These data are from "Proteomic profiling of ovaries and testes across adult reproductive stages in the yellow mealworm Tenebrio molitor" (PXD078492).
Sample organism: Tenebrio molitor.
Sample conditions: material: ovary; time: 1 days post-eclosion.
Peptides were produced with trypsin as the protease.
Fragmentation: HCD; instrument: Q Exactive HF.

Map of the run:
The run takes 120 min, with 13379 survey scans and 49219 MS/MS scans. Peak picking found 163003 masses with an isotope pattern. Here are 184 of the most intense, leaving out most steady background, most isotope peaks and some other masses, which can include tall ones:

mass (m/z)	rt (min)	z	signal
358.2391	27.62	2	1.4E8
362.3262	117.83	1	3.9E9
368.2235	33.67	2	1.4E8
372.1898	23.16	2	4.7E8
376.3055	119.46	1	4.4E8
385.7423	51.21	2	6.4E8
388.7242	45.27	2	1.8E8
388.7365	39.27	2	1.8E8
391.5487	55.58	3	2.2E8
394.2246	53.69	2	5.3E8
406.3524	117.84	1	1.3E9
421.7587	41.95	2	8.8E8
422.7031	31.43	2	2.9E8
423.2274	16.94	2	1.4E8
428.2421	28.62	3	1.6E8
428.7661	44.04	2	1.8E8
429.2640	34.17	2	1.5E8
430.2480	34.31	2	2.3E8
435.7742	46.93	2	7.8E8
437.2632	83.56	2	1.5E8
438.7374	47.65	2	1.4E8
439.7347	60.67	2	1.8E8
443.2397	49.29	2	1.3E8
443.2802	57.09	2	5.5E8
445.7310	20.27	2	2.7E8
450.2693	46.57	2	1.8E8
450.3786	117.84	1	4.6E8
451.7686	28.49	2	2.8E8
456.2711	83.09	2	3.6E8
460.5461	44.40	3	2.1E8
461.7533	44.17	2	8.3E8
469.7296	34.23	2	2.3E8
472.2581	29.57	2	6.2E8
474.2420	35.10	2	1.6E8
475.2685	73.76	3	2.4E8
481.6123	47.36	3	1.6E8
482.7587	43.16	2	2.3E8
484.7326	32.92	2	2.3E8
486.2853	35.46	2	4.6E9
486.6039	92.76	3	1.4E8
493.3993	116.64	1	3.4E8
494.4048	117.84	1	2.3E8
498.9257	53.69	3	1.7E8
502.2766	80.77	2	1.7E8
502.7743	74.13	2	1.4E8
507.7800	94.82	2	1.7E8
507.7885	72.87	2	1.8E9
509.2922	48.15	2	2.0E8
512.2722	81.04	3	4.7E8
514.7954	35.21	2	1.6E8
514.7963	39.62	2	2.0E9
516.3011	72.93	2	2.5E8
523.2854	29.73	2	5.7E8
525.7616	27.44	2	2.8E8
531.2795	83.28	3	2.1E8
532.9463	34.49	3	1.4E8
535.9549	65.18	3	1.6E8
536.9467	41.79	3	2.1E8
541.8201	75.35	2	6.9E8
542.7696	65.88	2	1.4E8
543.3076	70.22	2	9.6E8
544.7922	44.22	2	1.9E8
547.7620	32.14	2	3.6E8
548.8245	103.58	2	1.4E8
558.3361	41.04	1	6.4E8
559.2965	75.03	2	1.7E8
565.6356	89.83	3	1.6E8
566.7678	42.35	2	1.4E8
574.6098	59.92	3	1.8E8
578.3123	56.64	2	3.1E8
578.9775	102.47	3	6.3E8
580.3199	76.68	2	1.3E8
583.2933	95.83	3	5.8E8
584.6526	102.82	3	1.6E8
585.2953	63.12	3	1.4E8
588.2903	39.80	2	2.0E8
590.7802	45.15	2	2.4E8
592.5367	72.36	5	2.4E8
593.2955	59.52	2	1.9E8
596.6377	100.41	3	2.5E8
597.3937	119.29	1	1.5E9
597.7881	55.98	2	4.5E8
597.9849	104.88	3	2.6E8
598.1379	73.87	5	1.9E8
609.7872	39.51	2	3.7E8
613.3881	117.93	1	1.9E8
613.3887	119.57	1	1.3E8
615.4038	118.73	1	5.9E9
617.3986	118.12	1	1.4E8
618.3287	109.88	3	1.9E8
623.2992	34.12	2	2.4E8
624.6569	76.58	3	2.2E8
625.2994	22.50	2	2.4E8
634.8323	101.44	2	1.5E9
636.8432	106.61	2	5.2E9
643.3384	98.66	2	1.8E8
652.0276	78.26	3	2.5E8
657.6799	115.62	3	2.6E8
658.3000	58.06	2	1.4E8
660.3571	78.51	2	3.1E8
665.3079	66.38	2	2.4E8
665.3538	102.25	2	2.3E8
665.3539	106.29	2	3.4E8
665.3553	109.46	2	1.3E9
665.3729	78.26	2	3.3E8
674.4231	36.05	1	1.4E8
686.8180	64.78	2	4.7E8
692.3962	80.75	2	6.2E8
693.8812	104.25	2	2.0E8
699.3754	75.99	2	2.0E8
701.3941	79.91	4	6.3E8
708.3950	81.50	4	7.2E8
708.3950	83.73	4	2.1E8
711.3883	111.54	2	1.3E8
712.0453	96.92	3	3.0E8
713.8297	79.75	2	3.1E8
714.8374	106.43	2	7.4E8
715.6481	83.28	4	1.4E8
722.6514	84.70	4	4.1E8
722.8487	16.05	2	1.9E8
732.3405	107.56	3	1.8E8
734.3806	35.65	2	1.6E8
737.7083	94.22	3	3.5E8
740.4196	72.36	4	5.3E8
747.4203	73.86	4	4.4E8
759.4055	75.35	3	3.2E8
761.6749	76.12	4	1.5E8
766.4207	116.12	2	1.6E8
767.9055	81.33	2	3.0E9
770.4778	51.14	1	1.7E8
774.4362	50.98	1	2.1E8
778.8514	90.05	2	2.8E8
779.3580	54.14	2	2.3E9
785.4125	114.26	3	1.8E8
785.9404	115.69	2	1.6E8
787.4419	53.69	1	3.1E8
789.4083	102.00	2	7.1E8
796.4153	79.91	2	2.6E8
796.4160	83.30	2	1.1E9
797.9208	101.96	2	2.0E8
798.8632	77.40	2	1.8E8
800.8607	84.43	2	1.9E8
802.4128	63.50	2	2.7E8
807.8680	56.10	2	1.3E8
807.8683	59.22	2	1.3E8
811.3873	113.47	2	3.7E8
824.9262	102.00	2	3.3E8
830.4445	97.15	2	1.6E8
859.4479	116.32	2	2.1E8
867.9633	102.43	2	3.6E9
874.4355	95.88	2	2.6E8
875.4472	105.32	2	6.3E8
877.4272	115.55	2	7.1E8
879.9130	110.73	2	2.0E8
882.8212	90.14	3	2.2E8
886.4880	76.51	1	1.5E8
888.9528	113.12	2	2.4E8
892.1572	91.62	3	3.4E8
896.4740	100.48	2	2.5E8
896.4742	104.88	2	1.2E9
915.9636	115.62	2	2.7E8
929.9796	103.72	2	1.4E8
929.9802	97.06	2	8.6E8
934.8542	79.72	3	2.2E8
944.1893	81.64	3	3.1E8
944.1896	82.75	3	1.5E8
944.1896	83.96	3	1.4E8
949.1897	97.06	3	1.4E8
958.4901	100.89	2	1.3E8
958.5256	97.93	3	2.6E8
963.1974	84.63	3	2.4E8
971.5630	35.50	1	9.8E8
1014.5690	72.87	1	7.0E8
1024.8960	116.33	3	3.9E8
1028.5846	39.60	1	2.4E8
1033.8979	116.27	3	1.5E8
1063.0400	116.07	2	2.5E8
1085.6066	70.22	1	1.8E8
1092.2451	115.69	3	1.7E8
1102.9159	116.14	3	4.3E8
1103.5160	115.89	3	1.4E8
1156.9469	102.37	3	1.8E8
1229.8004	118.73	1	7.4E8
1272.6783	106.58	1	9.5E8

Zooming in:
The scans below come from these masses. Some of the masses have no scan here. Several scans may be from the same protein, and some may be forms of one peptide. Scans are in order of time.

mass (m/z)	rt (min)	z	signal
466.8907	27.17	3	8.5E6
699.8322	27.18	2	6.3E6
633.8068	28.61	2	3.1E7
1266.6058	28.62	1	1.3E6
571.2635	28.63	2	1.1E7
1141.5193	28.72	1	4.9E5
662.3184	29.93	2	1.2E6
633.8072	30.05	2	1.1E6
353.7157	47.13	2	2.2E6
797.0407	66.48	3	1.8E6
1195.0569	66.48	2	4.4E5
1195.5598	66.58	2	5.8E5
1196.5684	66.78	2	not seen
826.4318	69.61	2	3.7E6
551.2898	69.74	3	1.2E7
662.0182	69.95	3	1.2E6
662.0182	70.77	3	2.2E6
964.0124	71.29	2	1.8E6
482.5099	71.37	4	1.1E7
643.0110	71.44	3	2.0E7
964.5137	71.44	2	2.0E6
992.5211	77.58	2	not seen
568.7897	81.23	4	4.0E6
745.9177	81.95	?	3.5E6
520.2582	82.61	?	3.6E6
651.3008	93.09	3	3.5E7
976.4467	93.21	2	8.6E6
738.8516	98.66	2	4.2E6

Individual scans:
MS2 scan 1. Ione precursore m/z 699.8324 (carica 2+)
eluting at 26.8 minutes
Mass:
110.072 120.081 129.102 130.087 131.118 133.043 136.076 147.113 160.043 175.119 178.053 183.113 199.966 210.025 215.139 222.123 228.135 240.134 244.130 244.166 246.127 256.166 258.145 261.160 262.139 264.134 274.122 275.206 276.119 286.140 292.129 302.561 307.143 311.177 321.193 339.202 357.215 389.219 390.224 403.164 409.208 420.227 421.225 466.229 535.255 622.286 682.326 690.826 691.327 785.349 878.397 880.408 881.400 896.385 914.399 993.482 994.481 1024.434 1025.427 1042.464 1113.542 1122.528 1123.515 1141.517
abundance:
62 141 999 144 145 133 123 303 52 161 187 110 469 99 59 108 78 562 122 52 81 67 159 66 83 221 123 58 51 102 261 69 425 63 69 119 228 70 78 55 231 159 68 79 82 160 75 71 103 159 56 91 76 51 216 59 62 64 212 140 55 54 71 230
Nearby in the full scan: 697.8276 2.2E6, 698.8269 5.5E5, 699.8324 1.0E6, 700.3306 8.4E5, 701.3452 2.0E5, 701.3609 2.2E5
Proposed peptide: EKVQEYSDIC[Carbamidomethyl]K
How sure: 0.99
From: 12 kDa hemolymph protein e (Q7YWD4)
Interpreted peaks: 129.102 [y1-H2O] | 130.087 [y1-NH3] | 133.043 [imm C(cam)] | 136.076 [imm Y] | 147.113 [y1] | 228.135 [int(VQ)] | 240.134 [b2-H2O] | 246.127 [int(IC[Carbamidomethyl]-CO)] | 258.145 [b2] | 274.122 [int(IC[Carbamidomethyl])] | 307.143 [y2] | 339.202 [b3-H2O] | 357.215 [b3] | 420.227 [y3] | 535.255 [y4] | 622.286 [y5] | 690.826 [prec-H2O 2+] | 691.327 [prec-H2O 2+ M+1] | 785.349 [y6] | 896.385 [y7-H2O] | 914.399 [y7] | 1024.434 [y8-H2O] | 1025.427 [y8-NH3] | 1123.515 [y9-H2O] | 1141.517 [y9]

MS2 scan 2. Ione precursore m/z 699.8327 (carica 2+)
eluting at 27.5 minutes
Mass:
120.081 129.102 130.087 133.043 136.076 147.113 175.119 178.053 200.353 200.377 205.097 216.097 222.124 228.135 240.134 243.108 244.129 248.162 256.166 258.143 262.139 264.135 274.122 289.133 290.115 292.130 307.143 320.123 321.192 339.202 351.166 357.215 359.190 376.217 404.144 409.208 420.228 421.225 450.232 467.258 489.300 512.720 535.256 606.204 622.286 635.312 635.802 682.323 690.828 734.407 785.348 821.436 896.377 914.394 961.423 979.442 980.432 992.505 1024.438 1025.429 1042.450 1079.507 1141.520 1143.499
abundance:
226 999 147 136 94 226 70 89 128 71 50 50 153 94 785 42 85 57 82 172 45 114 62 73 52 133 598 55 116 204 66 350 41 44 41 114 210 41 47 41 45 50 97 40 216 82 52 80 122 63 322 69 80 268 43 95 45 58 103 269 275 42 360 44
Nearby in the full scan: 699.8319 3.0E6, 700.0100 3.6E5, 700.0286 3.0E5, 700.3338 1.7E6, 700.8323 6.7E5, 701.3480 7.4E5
Same precursor as scan 1. The peaks in common include scan 1's y1, y2, y3, y4, y5, y6, y7 and y9.
Proposed peptide: EKVQEYSDIC[Carbamidomethyl]K
How sure: 0.99
From: 12 kDa hemolymph protein e (Q7YWD4)
Interpreted peaks: 129.102 [y1-H2O] | 130.087 [y1-NH3] | 133.043 [imm C(cam)] | 136.076 [imm Y] | 147.113 [y1] | 228.135 [int(VQ)] | 240.134 [b2-H2O] | 258.143 [b2] | 274.122 [int(IC[Carbamidomethyl])] | 289.133 [y2-H2O] | 290.115 [y2-NH3] | 307.143 [y2] | 339.202 [b3-H2O] | 357.215 [b3] | 420.228 [y3] | 467.258 [b4-H2O] | 512.720 [y8-H2O 2+] | 535.256 [y4] | 622.286 [y5] | 635.312 [y10 2+] | 690.828 [prec-H2O 2+] | 785.348 [y6] | 896.377 [y7-H2O] | 914.394 [y7] | 961.423 [b8-H2O] | 979.442 [b8] | 1024.438 [y8-H2O] | 1025.429 [y8-NH3] | 1042.450 [y8] | 1141.520 [y9]

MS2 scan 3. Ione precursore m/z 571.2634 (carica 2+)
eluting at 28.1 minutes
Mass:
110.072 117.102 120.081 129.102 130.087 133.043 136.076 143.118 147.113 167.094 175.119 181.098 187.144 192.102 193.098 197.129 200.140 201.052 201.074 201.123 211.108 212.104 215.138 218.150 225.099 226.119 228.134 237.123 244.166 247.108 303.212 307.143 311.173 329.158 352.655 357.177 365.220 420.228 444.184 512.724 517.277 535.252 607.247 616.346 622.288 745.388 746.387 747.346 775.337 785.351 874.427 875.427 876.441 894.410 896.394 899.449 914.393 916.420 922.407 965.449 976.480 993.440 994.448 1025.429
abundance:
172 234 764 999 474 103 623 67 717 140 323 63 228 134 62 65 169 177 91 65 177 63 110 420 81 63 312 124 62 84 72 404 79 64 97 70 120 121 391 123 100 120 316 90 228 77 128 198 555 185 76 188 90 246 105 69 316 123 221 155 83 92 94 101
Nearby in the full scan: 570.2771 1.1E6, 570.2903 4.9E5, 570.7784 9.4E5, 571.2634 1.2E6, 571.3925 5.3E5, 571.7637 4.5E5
Against scan 1, this peptide measures about 257.14 Da lighter. Recurring here: that scan's y1, y2, y3, y4, y5, y6 and y7.
Proposed peptide: VQEYSDIC[Carbamidomethyl]K
How sure: 0.99
From: 12 kDa hemolymph protein e (Q7YWD4)
Interpreted peaks: 129.102 [y1-H2O] | 130.087 [y1-NH3] | 133.043 [imm C(cam)] | 136.076 [imm Y] | 147.113 [y1] | 200.140 [a2] | 211.108 [b2-NH3] | 228.134 [b2] | 307.143 [y2] | 357.177 [b3] | 420.228 [y3] | 512.724 [y8-H2O 2+] | 535.252 [y4] | 622.288 [y5] | 785.351 [y6] | 914.393 [y7] | 1025.429 [y8-NH3]
Further peaks fit a co-eluting peptide: RGDDYPAFAK (2+), giving 218.150 [y2] | 329.158 [b3] | 365.220 [y3] | 444.184 [b4] | 607.247 [b5] | 775.337 [b7] | 922.407 [b8] | 993.440 [b9]

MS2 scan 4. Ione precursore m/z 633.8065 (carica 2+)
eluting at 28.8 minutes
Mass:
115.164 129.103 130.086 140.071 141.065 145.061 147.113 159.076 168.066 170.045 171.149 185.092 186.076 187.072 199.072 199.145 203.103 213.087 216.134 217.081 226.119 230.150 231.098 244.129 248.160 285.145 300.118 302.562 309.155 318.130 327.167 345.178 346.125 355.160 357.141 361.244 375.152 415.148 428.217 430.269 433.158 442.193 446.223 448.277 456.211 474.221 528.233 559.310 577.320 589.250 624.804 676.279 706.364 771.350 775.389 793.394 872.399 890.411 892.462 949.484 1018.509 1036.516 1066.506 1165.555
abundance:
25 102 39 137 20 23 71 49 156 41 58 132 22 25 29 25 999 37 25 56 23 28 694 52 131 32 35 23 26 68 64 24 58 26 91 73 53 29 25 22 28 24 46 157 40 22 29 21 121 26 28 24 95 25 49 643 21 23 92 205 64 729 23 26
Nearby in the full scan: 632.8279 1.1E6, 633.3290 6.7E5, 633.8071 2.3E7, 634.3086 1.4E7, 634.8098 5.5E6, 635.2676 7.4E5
Proposed peptide: TESGVSEESLTK
How sure: 0.99
From: 12 kDa hemolymph protein e (Q7YWD4)
Interpreted peaks: 129.103 [y1-H2O] | 130.086 [y1-NH3] | 145.061 [int(SG)] | 147.113 [y1] | 199.072 [int(ES-H2O)] | 203.103 [a2] | 213.087 [b2-H2O] | 217.081 [int(ES)] | 226.119 [int(SGV-H2O)] | 230.150 [y2-H2O] | 231.098 [b2] | 244.129 [int(SGV)] | 248.160 [y2] | 300.118 [b3-H2O] | 318.130 [b3] | 346.125 [int(SEE)] | 357.141 [b4-H2O] | 361.244 [y3] | 375.152 [b4] | 430.269 [y4-H2O] | 433.158 [int(SEES)] | 446.223 [a5] | 448.277 [y4] | 456.211 [b5-H2O] | 474.221 [b5] | 559.310 [y5-H2O] | 577.320 [y5] | 624.804 [prec-H2O 2+] | 706.364 [y6] | 775.389 [y7-H2O] | 793.394 [y7] | 892.462 [y8] | 949.484 [y9] | 1018.509 [y10-H2O] | 1036.516 [y10] | 1165.555 [y11]

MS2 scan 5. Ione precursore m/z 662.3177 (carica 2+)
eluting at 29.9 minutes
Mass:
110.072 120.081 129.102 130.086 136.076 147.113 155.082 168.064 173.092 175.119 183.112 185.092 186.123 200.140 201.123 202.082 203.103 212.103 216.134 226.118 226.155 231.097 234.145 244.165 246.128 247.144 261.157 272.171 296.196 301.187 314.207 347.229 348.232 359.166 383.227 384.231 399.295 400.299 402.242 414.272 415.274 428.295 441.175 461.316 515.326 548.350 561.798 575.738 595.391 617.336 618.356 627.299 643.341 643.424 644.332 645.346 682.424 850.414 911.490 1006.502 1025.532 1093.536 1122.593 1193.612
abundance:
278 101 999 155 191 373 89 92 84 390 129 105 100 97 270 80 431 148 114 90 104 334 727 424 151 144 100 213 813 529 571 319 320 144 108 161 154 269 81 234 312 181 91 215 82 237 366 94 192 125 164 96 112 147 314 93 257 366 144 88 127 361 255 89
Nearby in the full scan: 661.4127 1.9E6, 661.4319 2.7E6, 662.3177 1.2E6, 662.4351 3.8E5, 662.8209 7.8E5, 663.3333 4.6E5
Proposed peptide: TESGVSE[Carbamidomethyl]ESLTK
How sure: 0.20
Other contenders: TESGVSEE[Carbamidomethyl]SLTK (0.20)
The doubt is over which residue is modified.
From: 12 kDa hemolymph protein e (Q7YWD4), if the peptide is right
Interpreted peaks (best match): 129.102 [y1-H2O] | 130.086 [y1-NH3] | 147.113 [y1] | 203.103 [a2] | 231.097 [b2] | 850.414 [y7] | 1006.502 [y9] | 1093.536 [y10]

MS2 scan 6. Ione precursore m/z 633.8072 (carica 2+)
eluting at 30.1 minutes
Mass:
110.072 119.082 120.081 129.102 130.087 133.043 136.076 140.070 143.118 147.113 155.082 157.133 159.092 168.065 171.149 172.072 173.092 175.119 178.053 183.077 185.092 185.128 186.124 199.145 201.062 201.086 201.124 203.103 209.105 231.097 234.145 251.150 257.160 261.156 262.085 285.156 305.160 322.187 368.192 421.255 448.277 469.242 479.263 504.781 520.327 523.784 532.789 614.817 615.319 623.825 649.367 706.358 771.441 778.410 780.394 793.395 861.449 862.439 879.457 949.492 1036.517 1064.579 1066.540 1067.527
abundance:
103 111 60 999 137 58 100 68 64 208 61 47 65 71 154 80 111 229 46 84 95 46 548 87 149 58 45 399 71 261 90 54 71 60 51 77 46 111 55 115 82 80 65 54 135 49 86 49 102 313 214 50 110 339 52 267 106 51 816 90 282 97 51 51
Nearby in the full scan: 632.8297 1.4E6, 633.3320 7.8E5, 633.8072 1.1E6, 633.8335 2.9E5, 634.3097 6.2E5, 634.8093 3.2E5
The same precursor as scan 4. Shared peaks include that scan's b2, y1, y4, y6, y7, y9 and y10.
Proposed peptide: TESGVSEESLTK
How sure: 0.99
From: 12 kDa hemolymph protein e (Q7YWD4)
Interpreted peaks: 129.102 [y1-H2O] | 130.087 [y1-NH3] | 147.113 [y1] | 203.103 [a2] | 231.097 [b2] | 448.277 [y4] | 706.358 [y6] | 793.395 [y7] | 949.492 [y9] | 1036.517 [y10]

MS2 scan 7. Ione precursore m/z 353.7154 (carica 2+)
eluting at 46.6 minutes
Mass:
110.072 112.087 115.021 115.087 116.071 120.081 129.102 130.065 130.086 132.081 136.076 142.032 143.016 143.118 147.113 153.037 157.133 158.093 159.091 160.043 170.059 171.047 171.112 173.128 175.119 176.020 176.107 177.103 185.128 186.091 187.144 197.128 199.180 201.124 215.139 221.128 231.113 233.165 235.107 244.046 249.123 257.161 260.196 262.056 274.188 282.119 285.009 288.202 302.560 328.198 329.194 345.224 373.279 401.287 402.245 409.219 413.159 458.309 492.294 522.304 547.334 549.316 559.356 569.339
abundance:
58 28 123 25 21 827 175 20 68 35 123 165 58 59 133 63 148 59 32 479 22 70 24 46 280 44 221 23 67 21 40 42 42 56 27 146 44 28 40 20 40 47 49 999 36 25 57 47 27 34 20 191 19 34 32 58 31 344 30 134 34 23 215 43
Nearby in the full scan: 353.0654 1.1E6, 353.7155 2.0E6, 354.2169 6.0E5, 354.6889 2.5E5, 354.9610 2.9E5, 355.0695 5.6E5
Proposed peptide: none found

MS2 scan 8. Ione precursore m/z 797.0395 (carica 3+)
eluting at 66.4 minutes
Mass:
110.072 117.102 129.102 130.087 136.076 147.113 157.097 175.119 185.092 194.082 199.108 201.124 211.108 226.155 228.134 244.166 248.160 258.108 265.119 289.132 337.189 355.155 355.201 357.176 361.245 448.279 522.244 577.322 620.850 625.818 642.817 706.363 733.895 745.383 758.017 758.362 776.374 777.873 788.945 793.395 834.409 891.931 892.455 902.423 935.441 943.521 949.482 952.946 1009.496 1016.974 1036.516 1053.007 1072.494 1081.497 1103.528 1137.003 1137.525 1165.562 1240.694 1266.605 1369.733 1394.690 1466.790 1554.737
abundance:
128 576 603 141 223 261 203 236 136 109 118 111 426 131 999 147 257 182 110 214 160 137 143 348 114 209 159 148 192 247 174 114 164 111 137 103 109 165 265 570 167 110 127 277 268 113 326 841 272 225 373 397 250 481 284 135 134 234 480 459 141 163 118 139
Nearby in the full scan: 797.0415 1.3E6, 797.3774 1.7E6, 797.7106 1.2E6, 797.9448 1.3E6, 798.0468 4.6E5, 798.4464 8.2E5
Against scan 6, the neutral mass is about 1122.50 Da heavier. Shared peaks include that scan's y1, y4, y6, y7, y9 and y10.
Proposed peptide: VQEYSDIC[Carbamidomethyl]KTESGVSEESLTK
How sure: 0.99
From: 12 kDa hemolymph protein e (Q7YWD4)
Interpreted peaks: 129.102 [y1-H2O] | 130.087 [y1-NH3] | 136.076 [imm Y] | 147.113 [y1] | 157.097 [int(GV)] | 201.124 [int(SL)] | 211.108 [b2-NH3] | 228.134 [b2] | 248.160 [y2] | 258.108 [int(QE)] | 289.132 [int(C[Carbamidomethyl]K)] | 357.176 [b3] | 361.245 [y3] | 448.279 [y4] | 577.322 [y5] | 706.363 [y6] | 776.374 [y7-NH3] | 777.873 [y14 2+] | 793.395 [y7] | 834.409 [y15 2+] | 891.931 [y16 2+] | 892.455 [y8] | 935.441 [y17 2+] | 949.482 [y9] | 1016.974 [y18 2+] | 1036.516 [y10] | 1072.494 [y19-H2O 2+] | 1081.497 [y19 2+] | 1137.003 [y20-NH3 2+] | 1165.562 [y11] | 1266.605 [y12] | 1394.690 [y13] | 1554.737 [y14]
Further peaks fit a co-eluting peptide: KPEPTVNEGELLIR (2+), giving 175.119 [y1] | 226.155 [b2] | 943.521 [y8] | 1240.694 [y11] | 1369.733 [y12] | 1466.790 [y13]

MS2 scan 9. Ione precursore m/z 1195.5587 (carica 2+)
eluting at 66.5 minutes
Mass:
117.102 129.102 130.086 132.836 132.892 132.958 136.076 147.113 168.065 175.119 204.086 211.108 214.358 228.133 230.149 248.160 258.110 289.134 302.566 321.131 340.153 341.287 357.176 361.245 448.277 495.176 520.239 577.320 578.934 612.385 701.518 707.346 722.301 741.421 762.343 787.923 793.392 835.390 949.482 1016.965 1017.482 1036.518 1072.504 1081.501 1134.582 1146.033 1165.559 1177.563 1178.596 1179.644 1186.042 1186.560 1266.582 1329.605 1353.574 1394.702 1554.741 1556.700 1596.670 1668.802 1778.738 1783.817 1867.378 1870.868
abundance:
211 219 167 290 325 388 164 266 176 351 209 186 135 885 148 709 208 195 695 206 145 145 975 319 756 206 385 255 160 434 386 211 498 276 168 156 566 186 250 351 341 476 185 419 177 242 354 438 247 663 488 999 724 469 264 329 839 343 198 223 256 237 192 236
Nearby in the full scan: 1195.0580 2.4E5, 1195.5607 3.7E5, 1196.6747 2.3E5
Proposed peptide: VQEYSDIC[Carbamidomethyl]KTESGVSEESLTK with an M+1 precursor
How sure: 0.99
From: 12 kDa hemolymph protein e (Q7YWD4)
Interpreted peaks: 129.102 [y1-H2O] | 130.086 [y1-NH3] | 136.076 [imm Y] | 147.113 [y1] | 211.108 [b2-NH3] | 228.133 [b2] | 230.149 [y2-H2O] | 248.160 [y2] | 258.110 [int(QE)] | 289.134 [int(C[Carbamidomethyl]K)] | 340.153 [b3-NH3] | 357.176 [b3] | 361.245 [y3] | 448.277 [y4] | 495.176 [int(EYSD)] | 520.239 [b4] | 577.320 [y5] | 722.301 [b6] | 793.392 [y7] | 835.390 [b7] | 949.482 [y9] | 1016.965 [y18 2+] | 1036.518 [y10] | 1072.504 [y19-H2O 2+] | 1081.501 [y19 2+] | 1165.559 [y11] | 1186.042 [prec-H2O 2+] | 1186.560 [prec-NH3 2+] | 1394.702 [y13] | 1554.741 [y14]

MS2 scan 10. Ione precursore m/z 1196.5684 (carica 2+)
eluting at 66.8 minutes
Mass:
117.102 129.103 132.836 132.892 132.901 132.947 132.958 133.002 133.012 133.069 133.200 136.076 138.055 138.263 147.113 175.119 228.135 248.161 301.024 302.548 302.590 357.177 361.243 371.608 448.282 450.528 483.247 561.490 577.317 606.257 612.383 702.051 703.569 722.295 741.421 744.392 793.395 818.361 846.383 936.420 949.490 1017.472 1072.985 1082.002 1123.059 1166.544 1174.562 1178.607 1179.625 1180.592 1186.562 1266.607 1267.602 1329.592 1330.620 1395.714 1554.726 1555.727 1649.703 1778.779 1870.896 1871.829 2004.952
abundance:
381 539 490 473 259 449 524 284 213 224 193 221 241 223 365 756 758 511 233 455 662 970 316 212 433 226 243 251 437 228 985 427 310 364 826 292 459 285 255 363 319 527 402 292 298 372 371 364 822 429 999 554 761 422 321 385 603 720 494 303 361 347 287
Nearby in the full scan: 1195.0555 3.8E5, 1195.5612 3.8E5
Proposed peptide: VQEYSDIC[Carbamidomethyl]KTESGVSEESLTK with an M+3 precursor
How sure: 0.99
From: 12 kDa hemolymph protein e (Q7YWD4)
Interpreted peaks: 129.103 [y1-H2O] | 136.076 [imm Y] | 147.113 [y1] | 228.135 [b2] | 248.161 [y2] | 357.177 [b3] | 361.243 [y3] | 448.282 [y4] | 577.317 [y5] | 722.295 [b6] | 793.395 [y7] | 818.361 [b7-NH3] | 949.490 [y9] | 1072.985 [y19-NH3 2+] | 1186.562 [prec-NH3 2+] | 1266.607 [y12] | 1267.602 [y12 M+1] | 1554.726 [y14] | 1555.727 [y14 M+1]

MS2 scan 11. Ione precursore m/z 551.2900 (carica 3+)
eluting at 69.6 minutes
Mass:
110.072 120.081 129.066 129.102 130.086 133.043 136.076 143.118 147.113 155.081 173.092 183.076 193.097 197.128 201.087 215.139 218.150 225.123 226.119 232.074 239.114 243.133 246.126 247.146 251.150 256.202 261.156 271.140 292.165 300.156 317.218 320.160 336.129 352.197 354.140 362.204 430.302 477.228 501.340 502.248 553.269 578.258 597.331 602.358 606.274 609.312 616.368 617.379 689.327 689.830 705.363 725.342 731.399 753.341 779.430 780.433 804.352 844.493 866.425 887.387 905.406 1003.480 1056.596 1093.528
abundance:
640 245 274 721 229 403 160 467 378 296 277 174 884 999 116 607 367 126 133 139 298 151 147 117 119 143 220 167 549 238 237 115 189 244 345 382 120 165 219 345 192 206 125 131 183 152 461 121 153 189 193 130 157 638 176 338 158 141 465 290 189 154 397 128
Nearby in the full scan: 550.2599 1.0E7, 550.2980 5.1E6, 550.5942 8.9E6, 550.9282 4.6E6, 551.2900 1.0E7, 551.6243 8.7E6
Proposed peptide: EISEHPETIDALVAK
How sure: 0.99
From: 12 kDa hemolymph protein e (Q7YWD4)
Interpreted peaks: 110.072 [imm H] | 129.102 [y1-H2O] | 130.086 [y1-NH3] | 147.113 [y1] | 215.139 [a2] | 218.150 [y2] | 225.123 [b2-H2O] | 243.133 [b2] | 300.156 [int(IDA)] | 317.218 [y3] | 336.129 [int(SEH-H2O)] | 354.140 [int(SEH)] | 430.302 [y4] | 501.340 [y5] | 578.258 [b5-H2O] | 597.331 [y11 2+] | 616.368 [y6] | 705.363 [y13 2+] | 804.352 [b7-H2O] | 905.406 [b8-H2O] | 1056.596 [y10]

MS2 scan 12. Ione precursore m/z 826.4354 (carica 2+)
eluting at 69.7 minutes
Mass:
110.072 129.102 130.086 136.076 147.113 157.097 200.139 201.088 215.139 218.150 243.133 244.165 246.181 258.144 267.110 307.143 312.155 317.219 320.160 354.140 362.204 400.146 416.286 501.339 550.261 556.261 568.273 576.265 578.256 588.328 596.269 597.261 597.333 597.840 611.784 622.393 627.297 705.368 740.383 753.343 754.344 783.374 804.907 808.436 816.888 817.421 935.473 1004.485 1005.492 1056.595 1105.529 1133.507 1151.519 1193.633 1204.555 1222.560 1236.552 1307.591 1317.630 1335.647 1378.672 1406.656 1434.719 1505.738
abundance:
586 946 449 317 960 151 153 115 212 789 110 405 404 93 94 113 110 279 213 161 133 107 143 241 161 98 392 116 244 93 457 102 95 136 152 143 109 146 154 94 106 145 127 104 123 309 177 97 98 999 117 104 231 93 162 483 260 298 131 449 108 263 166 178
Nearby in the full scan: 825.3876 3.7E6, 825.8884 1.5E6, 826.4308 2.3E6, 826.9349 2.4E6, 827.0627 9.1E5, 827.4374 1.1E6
Same neutral mass as scan 11, in a different charge state and at about the same time. Shared peaks include scan 11's b2, y1, y2, y3, y5, y10, y11 2+ and y13 2+.
Proposed peptide: EISEHPETIDALVAK
How sure: 0.90
From: 12 kDa hemolymph protein e (Q7YWD4)
Interpreted peaks: 110.072 [imm H] | 129.102 [y1-H2O] | 130.086 [y1-NH3] | 147.113 [y1] | 200.139 [y2-H2O] | 215.139 [a2] | 218.150 [y2] | 243.133 [b2] | 267.110 [int(EH)] | 312.155 [b3-H2O] | 317.219 [y3] | 354.140 [int(SEH)] | 501.339 [y5] | 556.261 [int(PETID)] | 568.273 [a5] | 576.265 [b10 2+] | 578.256 [b5-H2O] | 588.328 [y11-H2O 2+] | 596.269 [b5] | 597.333 [y11 2+] | 611.784 [b11 2+] | 627.297 [int(PETIDA)] | 705.368 [y13 2+] | 817.421 [prec-H2O 2+] | 1056.595 [y10] | 1133.507 [b10-H2O] | 1151.519 [b10] | 1204.555 [b11-H2O] | 1222.560 [b11] | 1317.630 [b12-H2O] | 1335.647 [b12] | 1434.719 [b13] | 1505.738 [b14]

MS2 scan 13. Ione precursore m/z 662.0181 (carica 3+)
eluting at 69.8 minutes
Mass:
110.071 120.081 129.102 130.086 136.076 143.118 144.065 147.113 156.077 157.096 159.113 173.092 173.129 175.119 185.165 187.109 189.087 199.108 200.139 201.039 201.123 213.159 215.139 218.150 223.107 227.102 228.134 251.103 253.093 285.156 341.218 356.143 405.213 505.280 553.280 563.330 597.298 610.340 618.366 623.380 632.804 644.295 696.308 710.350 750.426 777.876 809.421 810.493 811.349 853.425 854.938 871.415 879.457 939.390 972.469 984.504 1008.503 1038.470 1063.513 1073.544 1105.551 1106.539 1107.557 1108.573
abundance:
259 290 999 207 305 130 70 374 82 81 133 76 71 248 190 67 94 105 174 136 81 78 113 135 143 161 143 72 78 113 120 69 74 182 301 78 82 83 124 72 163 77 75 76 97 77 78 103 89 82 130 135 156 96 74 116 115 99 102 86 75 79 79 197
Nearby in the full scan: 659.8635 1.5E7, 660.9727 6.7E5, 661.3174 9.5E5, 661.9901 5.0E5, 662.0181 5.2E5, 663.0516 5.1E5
Proposed peptide: FKEISEHPE[Carbamidomethyl]TIDALVAK
How sure: 0.15
Other contenders: FKEISEHPETID[Carbamidomethyl]ALVAK (0.10); FKEISEH[Carbamidomethyl]PETIDALVAK (0.10)
The doubt is over which residue is modified.
From: 12 kDa hemolymph protein e (Q7YWD4), if the peptide is right
Interpreted peaks (best match): 110.071 [imm H] | 120.081 [imm F] | 129.102 [y1-H2O] | 130.086 [y1-NH3] | 147.113 [y1] | 159.113 [y3 2+] | 200.139 [y2-H2O] | 201.123 [y2-NH3] | 218.150 [y2] | 405.213 [b3] | 777.876 [b13 2+] | 853.425 [b7-H2O] | 854.938 [y15 2+]

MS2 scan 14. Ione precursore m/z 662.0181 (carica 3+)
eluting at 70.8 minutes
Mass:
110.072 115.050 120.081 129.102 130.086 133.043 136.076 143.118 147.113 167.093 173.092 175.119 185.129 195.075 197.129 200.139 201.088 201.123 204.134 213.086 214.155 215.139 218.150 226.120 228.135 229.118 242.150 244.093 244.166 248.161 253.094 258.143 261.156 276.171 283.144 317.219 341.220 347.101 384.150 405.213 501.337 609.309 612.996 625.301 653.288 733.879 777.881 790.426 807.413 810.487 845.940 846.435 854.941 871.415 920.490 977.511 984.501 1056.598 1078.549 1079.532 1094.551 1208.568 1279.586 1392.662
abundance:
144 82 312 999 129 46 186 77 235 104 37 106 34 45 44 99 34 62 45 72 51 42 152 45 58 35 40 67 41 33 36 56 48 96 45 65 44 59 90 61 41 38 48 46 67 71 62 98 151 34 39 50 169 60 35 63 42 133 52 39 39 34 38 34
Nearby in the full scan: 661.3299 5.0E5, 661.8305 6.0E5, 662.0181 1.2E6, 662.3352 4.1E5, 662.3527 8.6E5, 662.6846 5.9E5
Against scan 12, this peptide measures about 332.18 Da heavier. The peaks in common include scan 12's y1, y2, y3, y5 and y10. Shifted by that mass, divided by the ion's charge: scan 12's b11 2+ to 777.881 (b13 2+ here).
Proposed peptide: FKEISEH[Carbamidomethyl]PETIDALVAK
How sure: 0.50
Other contenders: FKEISE[Carbamidomethyl]HPETIDALVAK (0.20)
The doubt is over which residue is modified.
From: 12 kDa hemolymph protein e (Q7YWD4), if the peptide is right
Interpreted peaks (best match): 110.072 [imm H] | 120.081 [imm F] | 129.102 [y1-H2O] | 130.086 [y1-NH3] | 147.113 [y1] | 200.139 [y2-H2O] | 201.123 [y2-NH3] | 218.150 [y2] | 276.171 [b2] | 317.219 [y3] | 405.213 [b3] | 501.337 [y5] | 612.996 [y16 3+] | 733.879 [y13 2+] | 777.881 [b13 2+] | 790.426 [y14 2+] | 845.940 [y15-H2O 2+] | 846.435 [y15-NH3 2+] | 854.941 [y15 2+] | 1056.598 [y10]

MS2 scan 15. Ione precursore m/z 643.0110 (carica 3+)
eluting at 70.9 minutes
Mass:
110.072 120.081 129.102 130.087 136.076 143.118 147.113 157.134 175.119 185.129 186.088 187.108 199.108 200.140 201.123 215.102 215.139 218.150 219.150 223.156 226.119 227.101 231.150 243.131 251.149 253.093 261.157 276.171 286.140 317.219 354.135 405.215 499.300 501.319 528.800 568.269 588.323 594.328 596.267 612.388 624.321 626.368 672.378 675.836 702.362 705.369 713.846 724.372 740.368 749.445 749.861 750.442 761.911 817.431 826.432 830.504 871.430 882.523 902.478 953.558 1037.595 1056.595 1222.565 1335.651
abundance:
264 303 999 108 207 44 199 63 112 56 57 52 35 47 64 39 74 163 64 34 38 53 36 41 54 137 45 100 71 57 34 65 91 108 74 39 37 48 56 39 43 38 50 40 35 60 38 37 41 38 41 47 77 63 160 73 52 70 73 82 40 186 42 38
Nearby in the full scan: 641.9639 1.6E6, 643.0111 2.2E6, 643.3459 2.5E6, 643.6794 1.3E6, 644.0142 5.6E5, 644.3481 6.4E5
Relative to scan 12, the neutral mass is about 275.15 Da heavier. Shared peaks include scan 12's y1, y2, y3, y10 and y13 2+. Moved by the same mass, divided by the ion's charge: scan 12's b5 to 871.430 (b7 here), b10 2+ to 713.846 (b12 2+ here).
Proposed peptide: FKEISEHPETIDALVAK
How sure: 0.99
From: 12 kDa hemolymph protein e (Q7YWD4)
Interpreted peaks: 110.072 [imm H] | 120.081 [imm F] | 129.102 [y1-H2O] | 130.087 [y1-NH3] | 147.113 [y1] | 200.140 [y2-H2O] | 201.123 [y2-NH3] | 218.150 [y2] | 276.171 [b2] | 317.219 [y3] | 405.215 [b3] | 528.800 [y10 2+] | 588.323 [y11-H2O 2+] | 705.369 [y13 2+] | 713.846 [b12 2+] | 740.368 [b13-H2O 2+] | 761.911 [y14 2+] | 817.431 [y15-H2O 2+] | 826.432 [y15 2+] | 830.504 [y8] | 871.430 [b7] | 1056.595 [y10]

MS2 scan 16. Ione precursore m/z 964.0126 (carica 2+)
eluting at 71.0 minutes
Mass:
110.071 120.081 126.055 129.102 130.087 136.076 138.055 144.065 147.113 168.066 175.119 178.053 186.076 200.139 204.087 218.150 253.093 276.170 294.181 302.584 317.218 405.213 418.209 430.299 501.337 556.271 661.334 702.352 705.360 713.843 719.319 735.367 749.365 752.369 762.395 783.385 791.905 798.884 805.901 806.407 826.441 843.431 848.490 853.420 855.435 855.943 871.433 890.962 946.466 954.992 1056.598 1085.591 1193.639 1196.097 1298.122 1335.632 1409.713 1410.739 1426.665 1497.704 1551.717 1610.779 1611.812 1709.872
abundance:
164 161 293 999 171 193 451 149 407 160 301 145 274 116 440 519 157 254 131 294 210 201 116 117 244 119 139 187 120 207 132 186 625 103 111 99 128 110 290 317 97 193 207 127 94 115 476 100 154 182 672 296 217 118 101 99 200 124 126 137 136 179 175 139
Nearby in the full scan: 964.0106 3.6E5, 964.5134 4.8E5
The same neutral mass as scan 15, in a different charge state and at about the same time. Shared peaks include scan 15's b7, b12 2+, y1, y2, y3, y10, y13 2+ and y15 2+.
Proposed peptide: FKEISEHPETIDALVAK
How sure: 0.99
From: 12 kDa hemolymph protein e (Q7YWD4)
Interpreted peaks: 110.071 [imm H] | 120.081 [imm F] | 129.102 [y1-H2O] | 130.087 [y1-NH3] | 147.113 [y1] | 200.139 [y2-H2O] | 218.150 [y2] | 276.170 [b2] | 317.218 [y3] | 405.213 [b3] | 430.299 [y4] | 501.337 [y5] | 705.360 [y13 2+] | 713.843 [b12 2+] | 749.365 [b13 2+] | 805.901 [b14 2+] | 806.407 [b14 2+ M+1] | 826.441 [y15 2+] | 843.431 [a7] | 853.420 [b7-H2O] | 855.435 [b15 2+] | 855.943 [b15 2+ M+1] | 871.433 [b7] | 890.962 [b16 2+] | 954.992 [prec-H2O 2+] | 1056.598 [y10] | 1193.639 [y11] | 1409.713 [y13] | 1426.665 [b12] | 1497.704 [b13] | 1610.779 [b14] | 1709.872 [b15]

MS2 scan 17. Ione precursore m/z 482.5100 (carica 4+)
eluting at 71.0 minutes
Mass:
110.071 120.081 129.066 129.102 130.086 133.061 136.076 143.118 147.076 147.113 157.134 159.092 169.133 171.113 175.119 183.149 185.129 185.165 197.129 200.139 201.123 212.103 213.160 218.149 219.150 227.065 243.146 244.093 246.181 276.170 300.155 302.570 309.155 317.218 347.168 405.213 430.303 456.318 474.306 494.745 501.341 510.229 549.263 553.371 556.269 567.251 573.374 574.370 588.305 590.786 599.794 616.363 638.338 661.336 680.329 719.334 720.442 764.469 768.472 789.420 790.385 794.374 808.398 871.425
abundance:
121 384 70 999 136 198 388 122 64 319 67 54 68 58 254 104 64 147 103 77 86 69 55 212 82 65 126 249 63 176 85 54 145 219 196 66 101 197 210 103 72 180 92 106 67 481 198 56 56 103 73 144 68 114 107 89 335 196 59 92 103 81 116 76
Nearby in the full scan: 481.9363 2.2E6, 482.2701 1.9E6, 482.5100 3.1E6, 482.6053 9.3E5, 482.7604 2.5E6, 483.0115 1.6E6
The same neutral mass as scan 16, in a different charge state and at about the same time. Shared peaks include scan 16's b2, b3, b7, y1, y2, y3, y4 and y5.
Proposed peptide: FKEISEHPETIDALVAK
How sure: 0.99
From: 12 kDa hemolymph protein e (Q7YWD4)
Interpreted peaks: 110.071 [imm H] | 120.081 [imm F] | 129.102 [y1-H2O] | 130.086 [y1-NH3] | 147.113 [y1] | 200.139 [y2-H2O] | 201.123 [y2-NH3] | 218.149 [y2] | 276.170 [b2] | 300.155 [int(IDA)] | 317.218 [y3] | 405.213 [b3] | 430.303 [y4] | 501.341 [y5] | 549.263 [b9 2+] | 588.305 [b5-NH3] | 590.786 [b10-H2O 2+] | 599.794 [b10 2+] | 616.363 [y6] | 871.425 [b7]
Further peaks fit a co-eluting peptide: KLTIPPNLGYGDR (3+), giving 175.119 [y1] | 347.168 [y3] | 456.318 [b4] | 510.229 [y4] | 553.371 [b5] | 567.251 [y5] | 764.469 [b7] | 794.374 [y7]

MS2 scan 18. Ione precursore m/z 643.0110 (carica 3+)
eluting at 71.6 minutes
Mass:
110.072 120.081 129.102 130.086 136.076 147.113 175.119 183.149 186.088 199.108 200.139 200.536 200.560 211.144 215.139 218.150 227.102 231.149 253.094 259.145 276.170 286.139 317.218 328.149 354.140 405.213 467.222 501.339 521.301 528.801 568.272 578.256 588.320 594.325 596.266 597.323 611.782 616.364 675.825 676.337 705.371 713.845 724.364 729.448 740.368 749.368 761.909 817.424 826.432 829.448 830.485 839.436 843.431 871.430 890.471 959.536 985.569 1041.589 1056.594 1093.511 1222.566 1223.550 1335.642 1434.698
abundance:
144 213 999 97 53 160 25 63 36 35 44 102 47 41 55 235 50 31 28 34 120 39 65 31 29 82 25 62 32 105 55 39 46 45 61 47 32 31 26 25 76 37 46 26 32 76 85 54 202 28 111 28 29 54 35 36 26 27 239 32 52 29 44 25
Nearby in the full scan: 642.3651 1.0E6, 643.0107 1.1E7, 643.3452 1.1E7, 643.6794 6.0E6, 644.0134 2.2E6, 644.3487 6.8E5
The same precursor as scan 15. Shared peaks include that scan's y1, y2, y3, y10, y10 2+, y13 2+, y14 2+ and y15 2+.
Proposed peptide: FKEISEHPETIDALVAK
How sure: 0.99
From: 12 kDa hemolymph protein e (Q7YWD4)
Interpreted peaks: 110.072 [imm H] | 120.081 [imm F] | 129.102 [y1-H2O] | 130.086 [y1-NH3] | 147.113 [y1] | 199.108 [int(PE-CO)] | 200.139 [y2-H2O] | 215.139 [int(TI)] | 218.150 [y2] | 227.102 [int(PE)] | 259.145 [b2-NH3] | 276.170 [b2] | 317.218 [y3] | 328.149 [int(PET)] | 354.140 [int(SEH)] | 405.213 [b3] | 467.222 [int(ISEH)] | 501.339 [y5] | 528.801 [y10 2+] | 588.320 [y11-H2O 2+] | 616.364 [y6] | 705.371 [y13 2+] | 713.845 [b12 2+] | 729.448 [y7] | 749.368 [b13 2+] | 761.909 [y14 2+] | 817.424 [y15-H2O 2+] | 826.432 [y15 2+] | 843.431 [a7] | 871.430 [b7] | 890.471 [y16 2+] | 959.536 [y9] | 1056.594 [y10]

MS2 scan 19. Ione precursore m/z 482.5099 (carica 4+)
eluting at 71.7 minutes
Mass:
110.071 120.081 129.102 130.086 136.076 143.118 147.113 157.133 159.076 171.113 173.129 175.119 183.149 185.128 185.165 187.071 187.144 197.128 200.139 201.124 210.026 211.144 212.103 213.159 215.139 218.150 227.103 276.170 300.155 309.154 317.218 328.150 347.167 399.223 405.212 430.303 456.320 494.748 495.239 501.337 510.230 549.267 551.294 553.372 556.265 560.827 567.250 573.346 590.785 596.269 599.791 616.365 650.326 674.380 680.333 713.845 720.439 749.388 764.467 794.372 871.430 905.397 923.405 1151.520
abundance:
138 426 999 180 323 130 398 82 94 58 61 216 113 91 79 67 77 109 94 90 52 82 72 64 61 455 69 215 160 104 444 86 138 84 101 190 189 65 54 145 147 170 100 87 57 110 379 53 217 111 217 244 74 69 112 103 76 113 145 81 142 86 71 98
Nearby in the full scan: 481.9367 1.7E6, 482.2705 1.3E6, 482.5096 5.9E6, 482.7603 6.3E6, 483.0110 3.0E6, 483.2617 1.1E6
Same neutral mass as scan 16, in a different charge state. Shared peaks include that scan's b3, b7, b12 2+, y1, y2, y3, y4 and y5.
Proposed peptide: FKEISEHPETIDALVAK
How sure: 0.99
From: 12 kDa hemolymph protein e (Q7YWD4)
Interpreted peaks: 110.071 [imm H] | 120.081 [imm F] | 129.102 [y1-H2O] | 130.086 [y1-NH3] | 143.118 [int(VA-CO)] | 147.113 [y1] | 157.133 [int(AL-CO)] | 159.076 [int(DA-CO)] | 171.113 [int(VA)] | 185.128 [int(AL)] | 185.165 [int(LV-CO)] | 187.071 [int(DA)] | 187.144 [int(TI-CO)] | 197.128 [int(TI-H2O)] | 200.139 [y2-H2O] | 201.124 [y2-NH3] | 213.159 [int(LV)] | 215.139 [int(TI)] | 218.150 [y2] | 227.103 [int(PE)] | 276.170 [b2] | 300.155 [int(IDA)] | 317.218 [y3] | 328.150 [int(PET)] | 399.223 [int(DALV)] | 405.212 [b3] | 430.303 [y4] | 501.337 [y5] | 549.267 [b9 2+] | 551.294 [y15 3+] | 590.785 [b10-H2O 2+] | 599.791 [b10 2+] | 616.365 [y6] | 713.845 [b12 2+] | 871.430 [b7]
Further peaks fit a co-eluting peptide: KLTIPPNLGYGDR (3+), giving 175.119 [y1] | 347.167 [y3] | 456.320 [b4] | 510.230 [y4] | 553.372 [b5] | 567.250 [y5] | 680.333 [y6] | 764.467 [b7]

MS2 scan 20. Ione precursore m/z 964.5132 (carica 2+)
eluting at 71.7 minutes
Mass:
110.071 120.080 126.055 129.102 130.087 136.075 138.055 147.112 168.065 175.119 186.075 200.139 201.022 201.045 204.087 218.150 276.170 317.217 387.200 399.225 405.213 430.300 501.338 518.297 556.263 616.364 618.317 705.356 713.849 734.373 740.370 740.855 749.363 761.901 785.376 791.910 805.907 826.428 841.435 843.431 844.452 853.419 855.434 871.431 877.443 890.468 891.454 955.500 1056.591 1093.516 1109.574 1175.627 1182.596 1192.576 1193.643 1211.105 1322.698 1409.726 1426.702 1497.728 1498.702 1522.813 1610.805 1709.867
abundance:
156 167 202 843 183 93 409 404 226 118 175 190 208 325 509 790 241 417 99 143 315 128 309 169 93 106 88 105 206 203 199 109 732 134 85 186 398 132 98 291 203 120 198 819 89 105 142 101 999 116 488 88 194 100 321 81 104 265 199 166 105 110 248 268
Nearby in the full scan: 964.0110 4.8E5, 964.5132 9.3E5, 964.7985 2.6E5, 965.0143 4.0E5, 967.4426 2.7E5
Proposed peptide: FKEISEHPETIDALVAK with an M+1 precursor
How sure: 0.99
From: 12 kDa hemolymph protein e (Q7YWD4)
Interpreted peaks: 110.071 [imm H] | 120.080 [imm F] | 129.102 [y1-H2O] | 130.087 [y1-NH3] | 147.112 [y1] | 200.139 [y2-H2O] | 218.150 [y2] | 276.170 [b2] | 317.217 [y3] | 387.200 [b3-H2O] | 399.225 [int(DALV)] | 405.213 [b3] | 430.300 [y4] | 501.338 [y5] | 518.297 [b4] | 556.263 [int(PETID)] | 616.364 [y6] | 705.356 [y13 2+] | 713.849 [b12 2+] | 734.373 [b6] | 740.855 [b13-NH3 2+] | 749.363 [b13 2+] | 761.901 [y14 2+] | 805.907 [b14 2+] | 826.428 [y15 2+] | 843.431 [a7] | 853.419 [b7-H2O] | 855.434 [b15 2+] | 871.431 [b7] | 890.468 [y16 2+] | 955.500 [prec-NH3 2+] | 1056.591 [y10] | 1175.627 [y11-H2O] | 1193.643 [y11] | 1322.698 [y12] | 1409.726 [y13] | 1497.728 [b13] | 1522.813 [y14] | 1610.805 [b14] | 1709.867 [b15]

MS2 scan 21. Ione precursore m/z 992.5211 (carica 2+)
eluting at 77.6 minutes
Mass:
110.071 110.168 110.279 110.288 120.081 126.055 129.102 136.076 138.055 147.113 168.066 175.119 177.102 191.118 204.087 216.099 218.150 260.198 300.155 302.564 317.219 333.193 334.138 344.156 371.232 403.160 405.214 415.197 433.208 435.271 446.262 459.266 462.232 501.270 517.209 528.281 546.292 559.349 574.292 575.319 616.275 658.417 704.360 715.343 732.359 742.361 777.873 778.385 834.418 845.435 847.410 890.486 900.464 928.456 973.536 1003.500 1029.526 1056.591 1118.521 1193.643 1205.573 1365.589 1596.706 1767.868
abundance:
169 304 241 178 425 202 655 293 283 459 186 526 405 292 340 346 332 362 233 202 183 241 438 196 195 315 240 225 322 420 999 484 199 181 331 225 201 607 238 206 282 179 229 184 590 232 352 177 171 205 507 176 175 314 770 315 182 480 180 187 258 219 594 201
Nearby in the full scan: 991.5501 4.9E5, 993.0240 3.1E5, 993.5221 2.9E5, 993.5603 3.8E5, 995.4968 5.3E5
Relative to scan 15, this peptide measures about 57.02 Da heavier. Shared peaks include scan 15's y1, y2, y3 and y10. Moved by the same mass, divided by the ion's charge: that scan's b2 to 333.193, b3 to 462.232, b7 to 928.456, b12 2+ to 742.361.
Proposed peptide: [Carbamidomethyl]-FKEISEHPETIDALVAK
How sure: 0.85
From: 12 kDa hemolymph protein e (Q7YWD4)
Interpreted peaks: 110.071 [imm H] | 120.081 [imm F] | 129.102 [y1-H2O] | 147.113 [y1] | 177.102 [a1] | 218.150 [y2] | 300.155 [int(IDA)] | 317.219 [y3] | 333.193 [b2] | 371.232 [int(KEI)] | 462.232 [b3] | 575.319 [b4] | 742.361 [b12 2+] | 777.873 [b13 2+] | 834.418 [b14 2+] | 890.486 [y16 2+] | 928.456 [b7] | 1056.591 [y10] | 1193.643 [y11]

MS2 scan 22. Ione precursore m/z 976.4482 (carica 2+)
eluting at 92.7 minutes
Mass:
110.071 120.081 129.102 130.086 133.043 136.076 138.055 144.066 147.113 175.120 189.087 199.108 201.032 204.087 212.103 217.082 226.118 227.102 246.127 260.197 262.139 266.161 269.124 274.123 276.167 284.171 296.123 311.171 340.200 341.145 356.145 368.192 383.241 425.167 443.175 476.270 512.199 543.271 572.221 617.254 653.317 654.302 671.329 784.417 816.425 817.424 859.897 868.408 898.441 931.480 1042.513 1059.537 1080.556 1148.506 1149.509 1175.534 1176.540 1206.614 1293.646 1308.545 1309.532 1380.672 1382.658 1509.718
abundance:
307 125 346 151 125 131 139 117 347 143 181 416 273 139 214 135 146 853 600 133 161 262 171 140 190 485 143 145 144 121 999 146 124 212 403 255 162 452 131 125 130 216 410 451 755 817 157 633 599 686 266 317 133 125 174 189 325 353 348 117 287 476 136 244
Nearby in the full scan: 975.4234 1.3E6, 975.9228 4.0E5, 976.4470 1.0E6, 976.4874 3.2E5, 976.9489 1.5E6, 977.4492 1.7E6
Proposed peptide: DTPEESSFQFLQC[Carbamidomethyl]VHK
How sure: 0.99
From: 12 kDa hemolymph protein e (Q7YWD4)
Interpreted peaks: 110.071 [imm H] | 120.081 [imm F] | 129.102 [y1-H2O] | 130.086 [y1-NH3] | 133.043 [imm C(cam)] | 147.113 [y1] | 189.087 [a2] | 199.108 [int(TP)] | 217.082 [b2] | 227.102 [int(PE)] | 266.161 [y2-H2O] | 284.171 [y2] | 296.123 [b3-H2O] | 356.145 [int(PEE)] | 383.241 [y3] | 425.167 [b4-H2O] | 443.175 [b4] | 543.271 [y4] | 572.221 [b5] | 654.302 [y5-NH3] | 671.329 [y5] | 784.417 [y6] | 859.897 [y14-NH3 2+] | 868.408 [y14 2+] | 931.480 [y7] | 1042.513 [y8-NH3] | 1059.537 [y8] | 1206.614 [y9] | 1293.646 [y10] | 1380.672 [y11] | 1509.718 [y12]

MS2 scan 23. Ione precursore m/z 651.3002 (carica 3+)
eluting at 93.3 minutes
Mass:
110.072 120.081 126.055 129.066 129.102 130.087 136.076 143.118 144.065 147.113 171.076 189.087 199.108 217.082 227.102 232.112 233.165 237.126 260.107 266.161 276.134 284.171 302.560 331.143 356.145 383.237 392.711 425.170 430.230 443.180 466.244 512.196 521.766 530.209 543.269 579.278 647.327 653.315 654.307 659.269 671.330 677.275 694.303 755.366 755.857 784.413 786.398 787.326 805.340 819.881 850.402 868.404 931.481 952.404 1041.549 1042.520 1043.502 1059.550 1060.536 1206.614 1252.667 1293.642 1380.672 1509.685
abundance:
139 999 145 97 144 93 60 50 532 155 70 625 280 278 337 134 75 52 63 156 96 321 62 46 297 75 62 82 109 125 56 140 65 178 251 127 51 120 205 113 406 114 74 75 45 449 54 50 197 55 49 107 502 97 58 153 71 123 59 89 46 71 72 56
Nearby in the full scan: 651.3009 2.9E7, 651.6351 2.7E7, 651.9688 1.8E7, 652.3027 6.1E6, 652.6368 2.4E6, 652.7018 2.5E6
The same neutral mass as scan 22, at another charge. The peaks in common include scan 22's y5, y6, y7, y8, y9, y10, y11 and y14 2+.
Proposed peptide: DTPEESSFQFLQC[Carbamidomethyl]VHK
How sure: 0.99
From: 12 kDa hemolymph protein e (Q7YWD4)
Interpreted peaks: 110.072 [imm H] | 120.081 [imm F] | 129.102 [y1-H2O] | 130.087 [y1-NH3] | 147.113 [y1] | 189.087 [a2] | 199.108 [int(TP)] | 217.082 [b2] | 227.102 [int(PE)] | 232.112 [int(C[Carbamidomethyl]V-CO)] | 260.107 [int(C[Carbamidomethyl]V)] | 266.161 [y2-H2O] | 276.134 [int(FQ)] | 284.171 [y2] | 356.145 [int(PEE)] | 383.237 [y3] | 392.711 [y6 2+] | 425.170 [b4-H2O] | 443.180 [b4] | 466.244 [y7 2+] | 521.766 [y8-NH3 2+] | 530.209 [int(PEESS)] | 543.269 [y4] | 579.278 [y14 3+] | 647.327 [y10 2+] | 654.307 [y5-NH3] | 671.330 [y5] | 677.275 [int(PEESSF)] | 755.366 [y12 2+] | 784.413 [y6] | 819.881 [y13 2+] | 868.404 [y14 2+] | 931.481 [y7] | 1042.520 [y8-NH3] | 1059.550 [y8] | 1206.614 [y9] | 1293.642 [y10] | 1380.672 [y11]

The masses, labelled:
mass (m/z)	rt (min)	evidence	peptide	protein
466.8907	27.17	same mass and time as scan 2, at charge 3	EKVQEYSDIC[Carbamidomethyl]K	12 kDa hemolymph protein e (Q7YWD4)
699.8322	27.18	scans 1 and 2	EKVQEYSDIC[Carbamidomethyl]K	12 kDa hemolymph protein e (Q7YWD4)
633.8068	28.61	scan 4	TESGVSEESLTK	12 kDa hemolymph protein e (Q7YWD4)
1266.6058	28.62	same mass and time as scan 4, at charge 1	TESGVSEESLTK	12 kDa hemolymph protein e (Q7YWD4)
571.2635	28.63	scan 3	VQEYSDIC[Carbamidomethyl]K	12 kDa hemolymph protein e (Q7YWD4)
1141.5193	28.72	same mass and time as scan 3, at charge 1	VQEYSDIC[Carbamidomethyl]K	12 kDa hemolymph protein e (Q7YWD4)
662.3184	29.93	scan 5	TESGVSE[Carbamidomethyl]ESLTK (only a guess)	12 kDa hemolymph protein e (Q7YWD4), if the peptide is right
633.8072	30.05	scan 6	TESGVSEESLTK	12 kDa hemolymph protein e (Q7YWD4)
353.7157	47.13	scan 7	unknown	-
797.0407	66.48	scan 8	VQEYSDIC[Carbamidomethyl]KTESGVSEESLTK	12 kDa hemolymph protein e (Q7YWD4)
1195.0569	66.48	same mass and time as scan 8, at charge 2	VQEYSDIC[Carbamidomethyl]KTESGVSEESLTK	12 kDa hemolymph protein e (Q7YWD4)
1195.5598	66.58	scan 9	VQEYSDIC[Carbamidomethyl]KTESGVSEESLTK with an M+1 precursor	12 kDa hemolymph protein e (Q7YWD4)
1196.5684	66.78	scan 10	VQEYSDIC[Carbamidomethyl]KTESGVSEESLTK with an M+3 precursor	12 kDa hemolymph protein e (Q7YWD4)
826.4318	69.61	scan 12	EISEHPETIDALVAK	12 kDa hemolymph protein e (Q7YWD4)
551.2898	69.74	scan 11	EISEHPETIDALVAK	12 kDa hemolymph protein e (Q7YWD4)
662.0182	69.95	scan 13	FKEISEHPE[Carbamidomethyl]TIDALVAK (only a guess)	12 kDa hemolymph protein e (Q7YWD4), if the peptide is right
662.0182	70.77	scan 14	FKEISEH[Carbamidomethyl]PETIDALVAK (uncertain)	12 kDa hemolymph protein e (Q7YWD4), if the peptide is right
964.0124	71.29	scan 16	FKEISEHPETIDALVAK	12 kDa hemolymph protein e (Q7YWD4)
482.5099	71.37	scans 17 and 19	FKEISEHPETIDALVAK	12 kDa hemolymph protein e (Q7YWD4)
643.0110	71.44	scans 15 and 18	FKEISEHPETIDALVAK	12 kDa hemolymph protein e (Q7YWD4)
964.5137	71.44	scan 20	FKEISEHPETIDALVAK with an M+1 precursor	12 kDa hemolymph protein e (Q7YWD4)
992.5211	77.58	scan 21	[Carbamidomethyl]-FKEISEHPETIDALVAK	12 kDa hemolymph protein e (Q7YWD4)
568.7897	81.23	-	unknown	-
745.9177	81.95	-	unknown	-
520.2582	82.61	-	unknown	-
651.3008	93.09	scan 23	DTPEESSFQFLQC[Carbamidomethyl]VHK	12 kDa hemolymph protein e (Q7YWD4)
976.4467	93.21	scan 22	DTPEESSFQFLQC[Carbamidomethyl]VHK	12 kDa hemolymph protein e (Q7YWD4)
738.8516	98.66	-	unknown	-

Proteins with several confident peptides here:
- Scans 1, 2, 3, 4, 6, 8, 9, 10, 11, 12, 15, 16, 17, 18, 19, 20, 21, 22 and 23: 7 peptides of 12 kDa hemolymph protein e (Q7YWD4). These scans cover residues 19-41, 82-98 and 104-119 of its 123 residues. Scans 5, 13 and 14 may belong here too.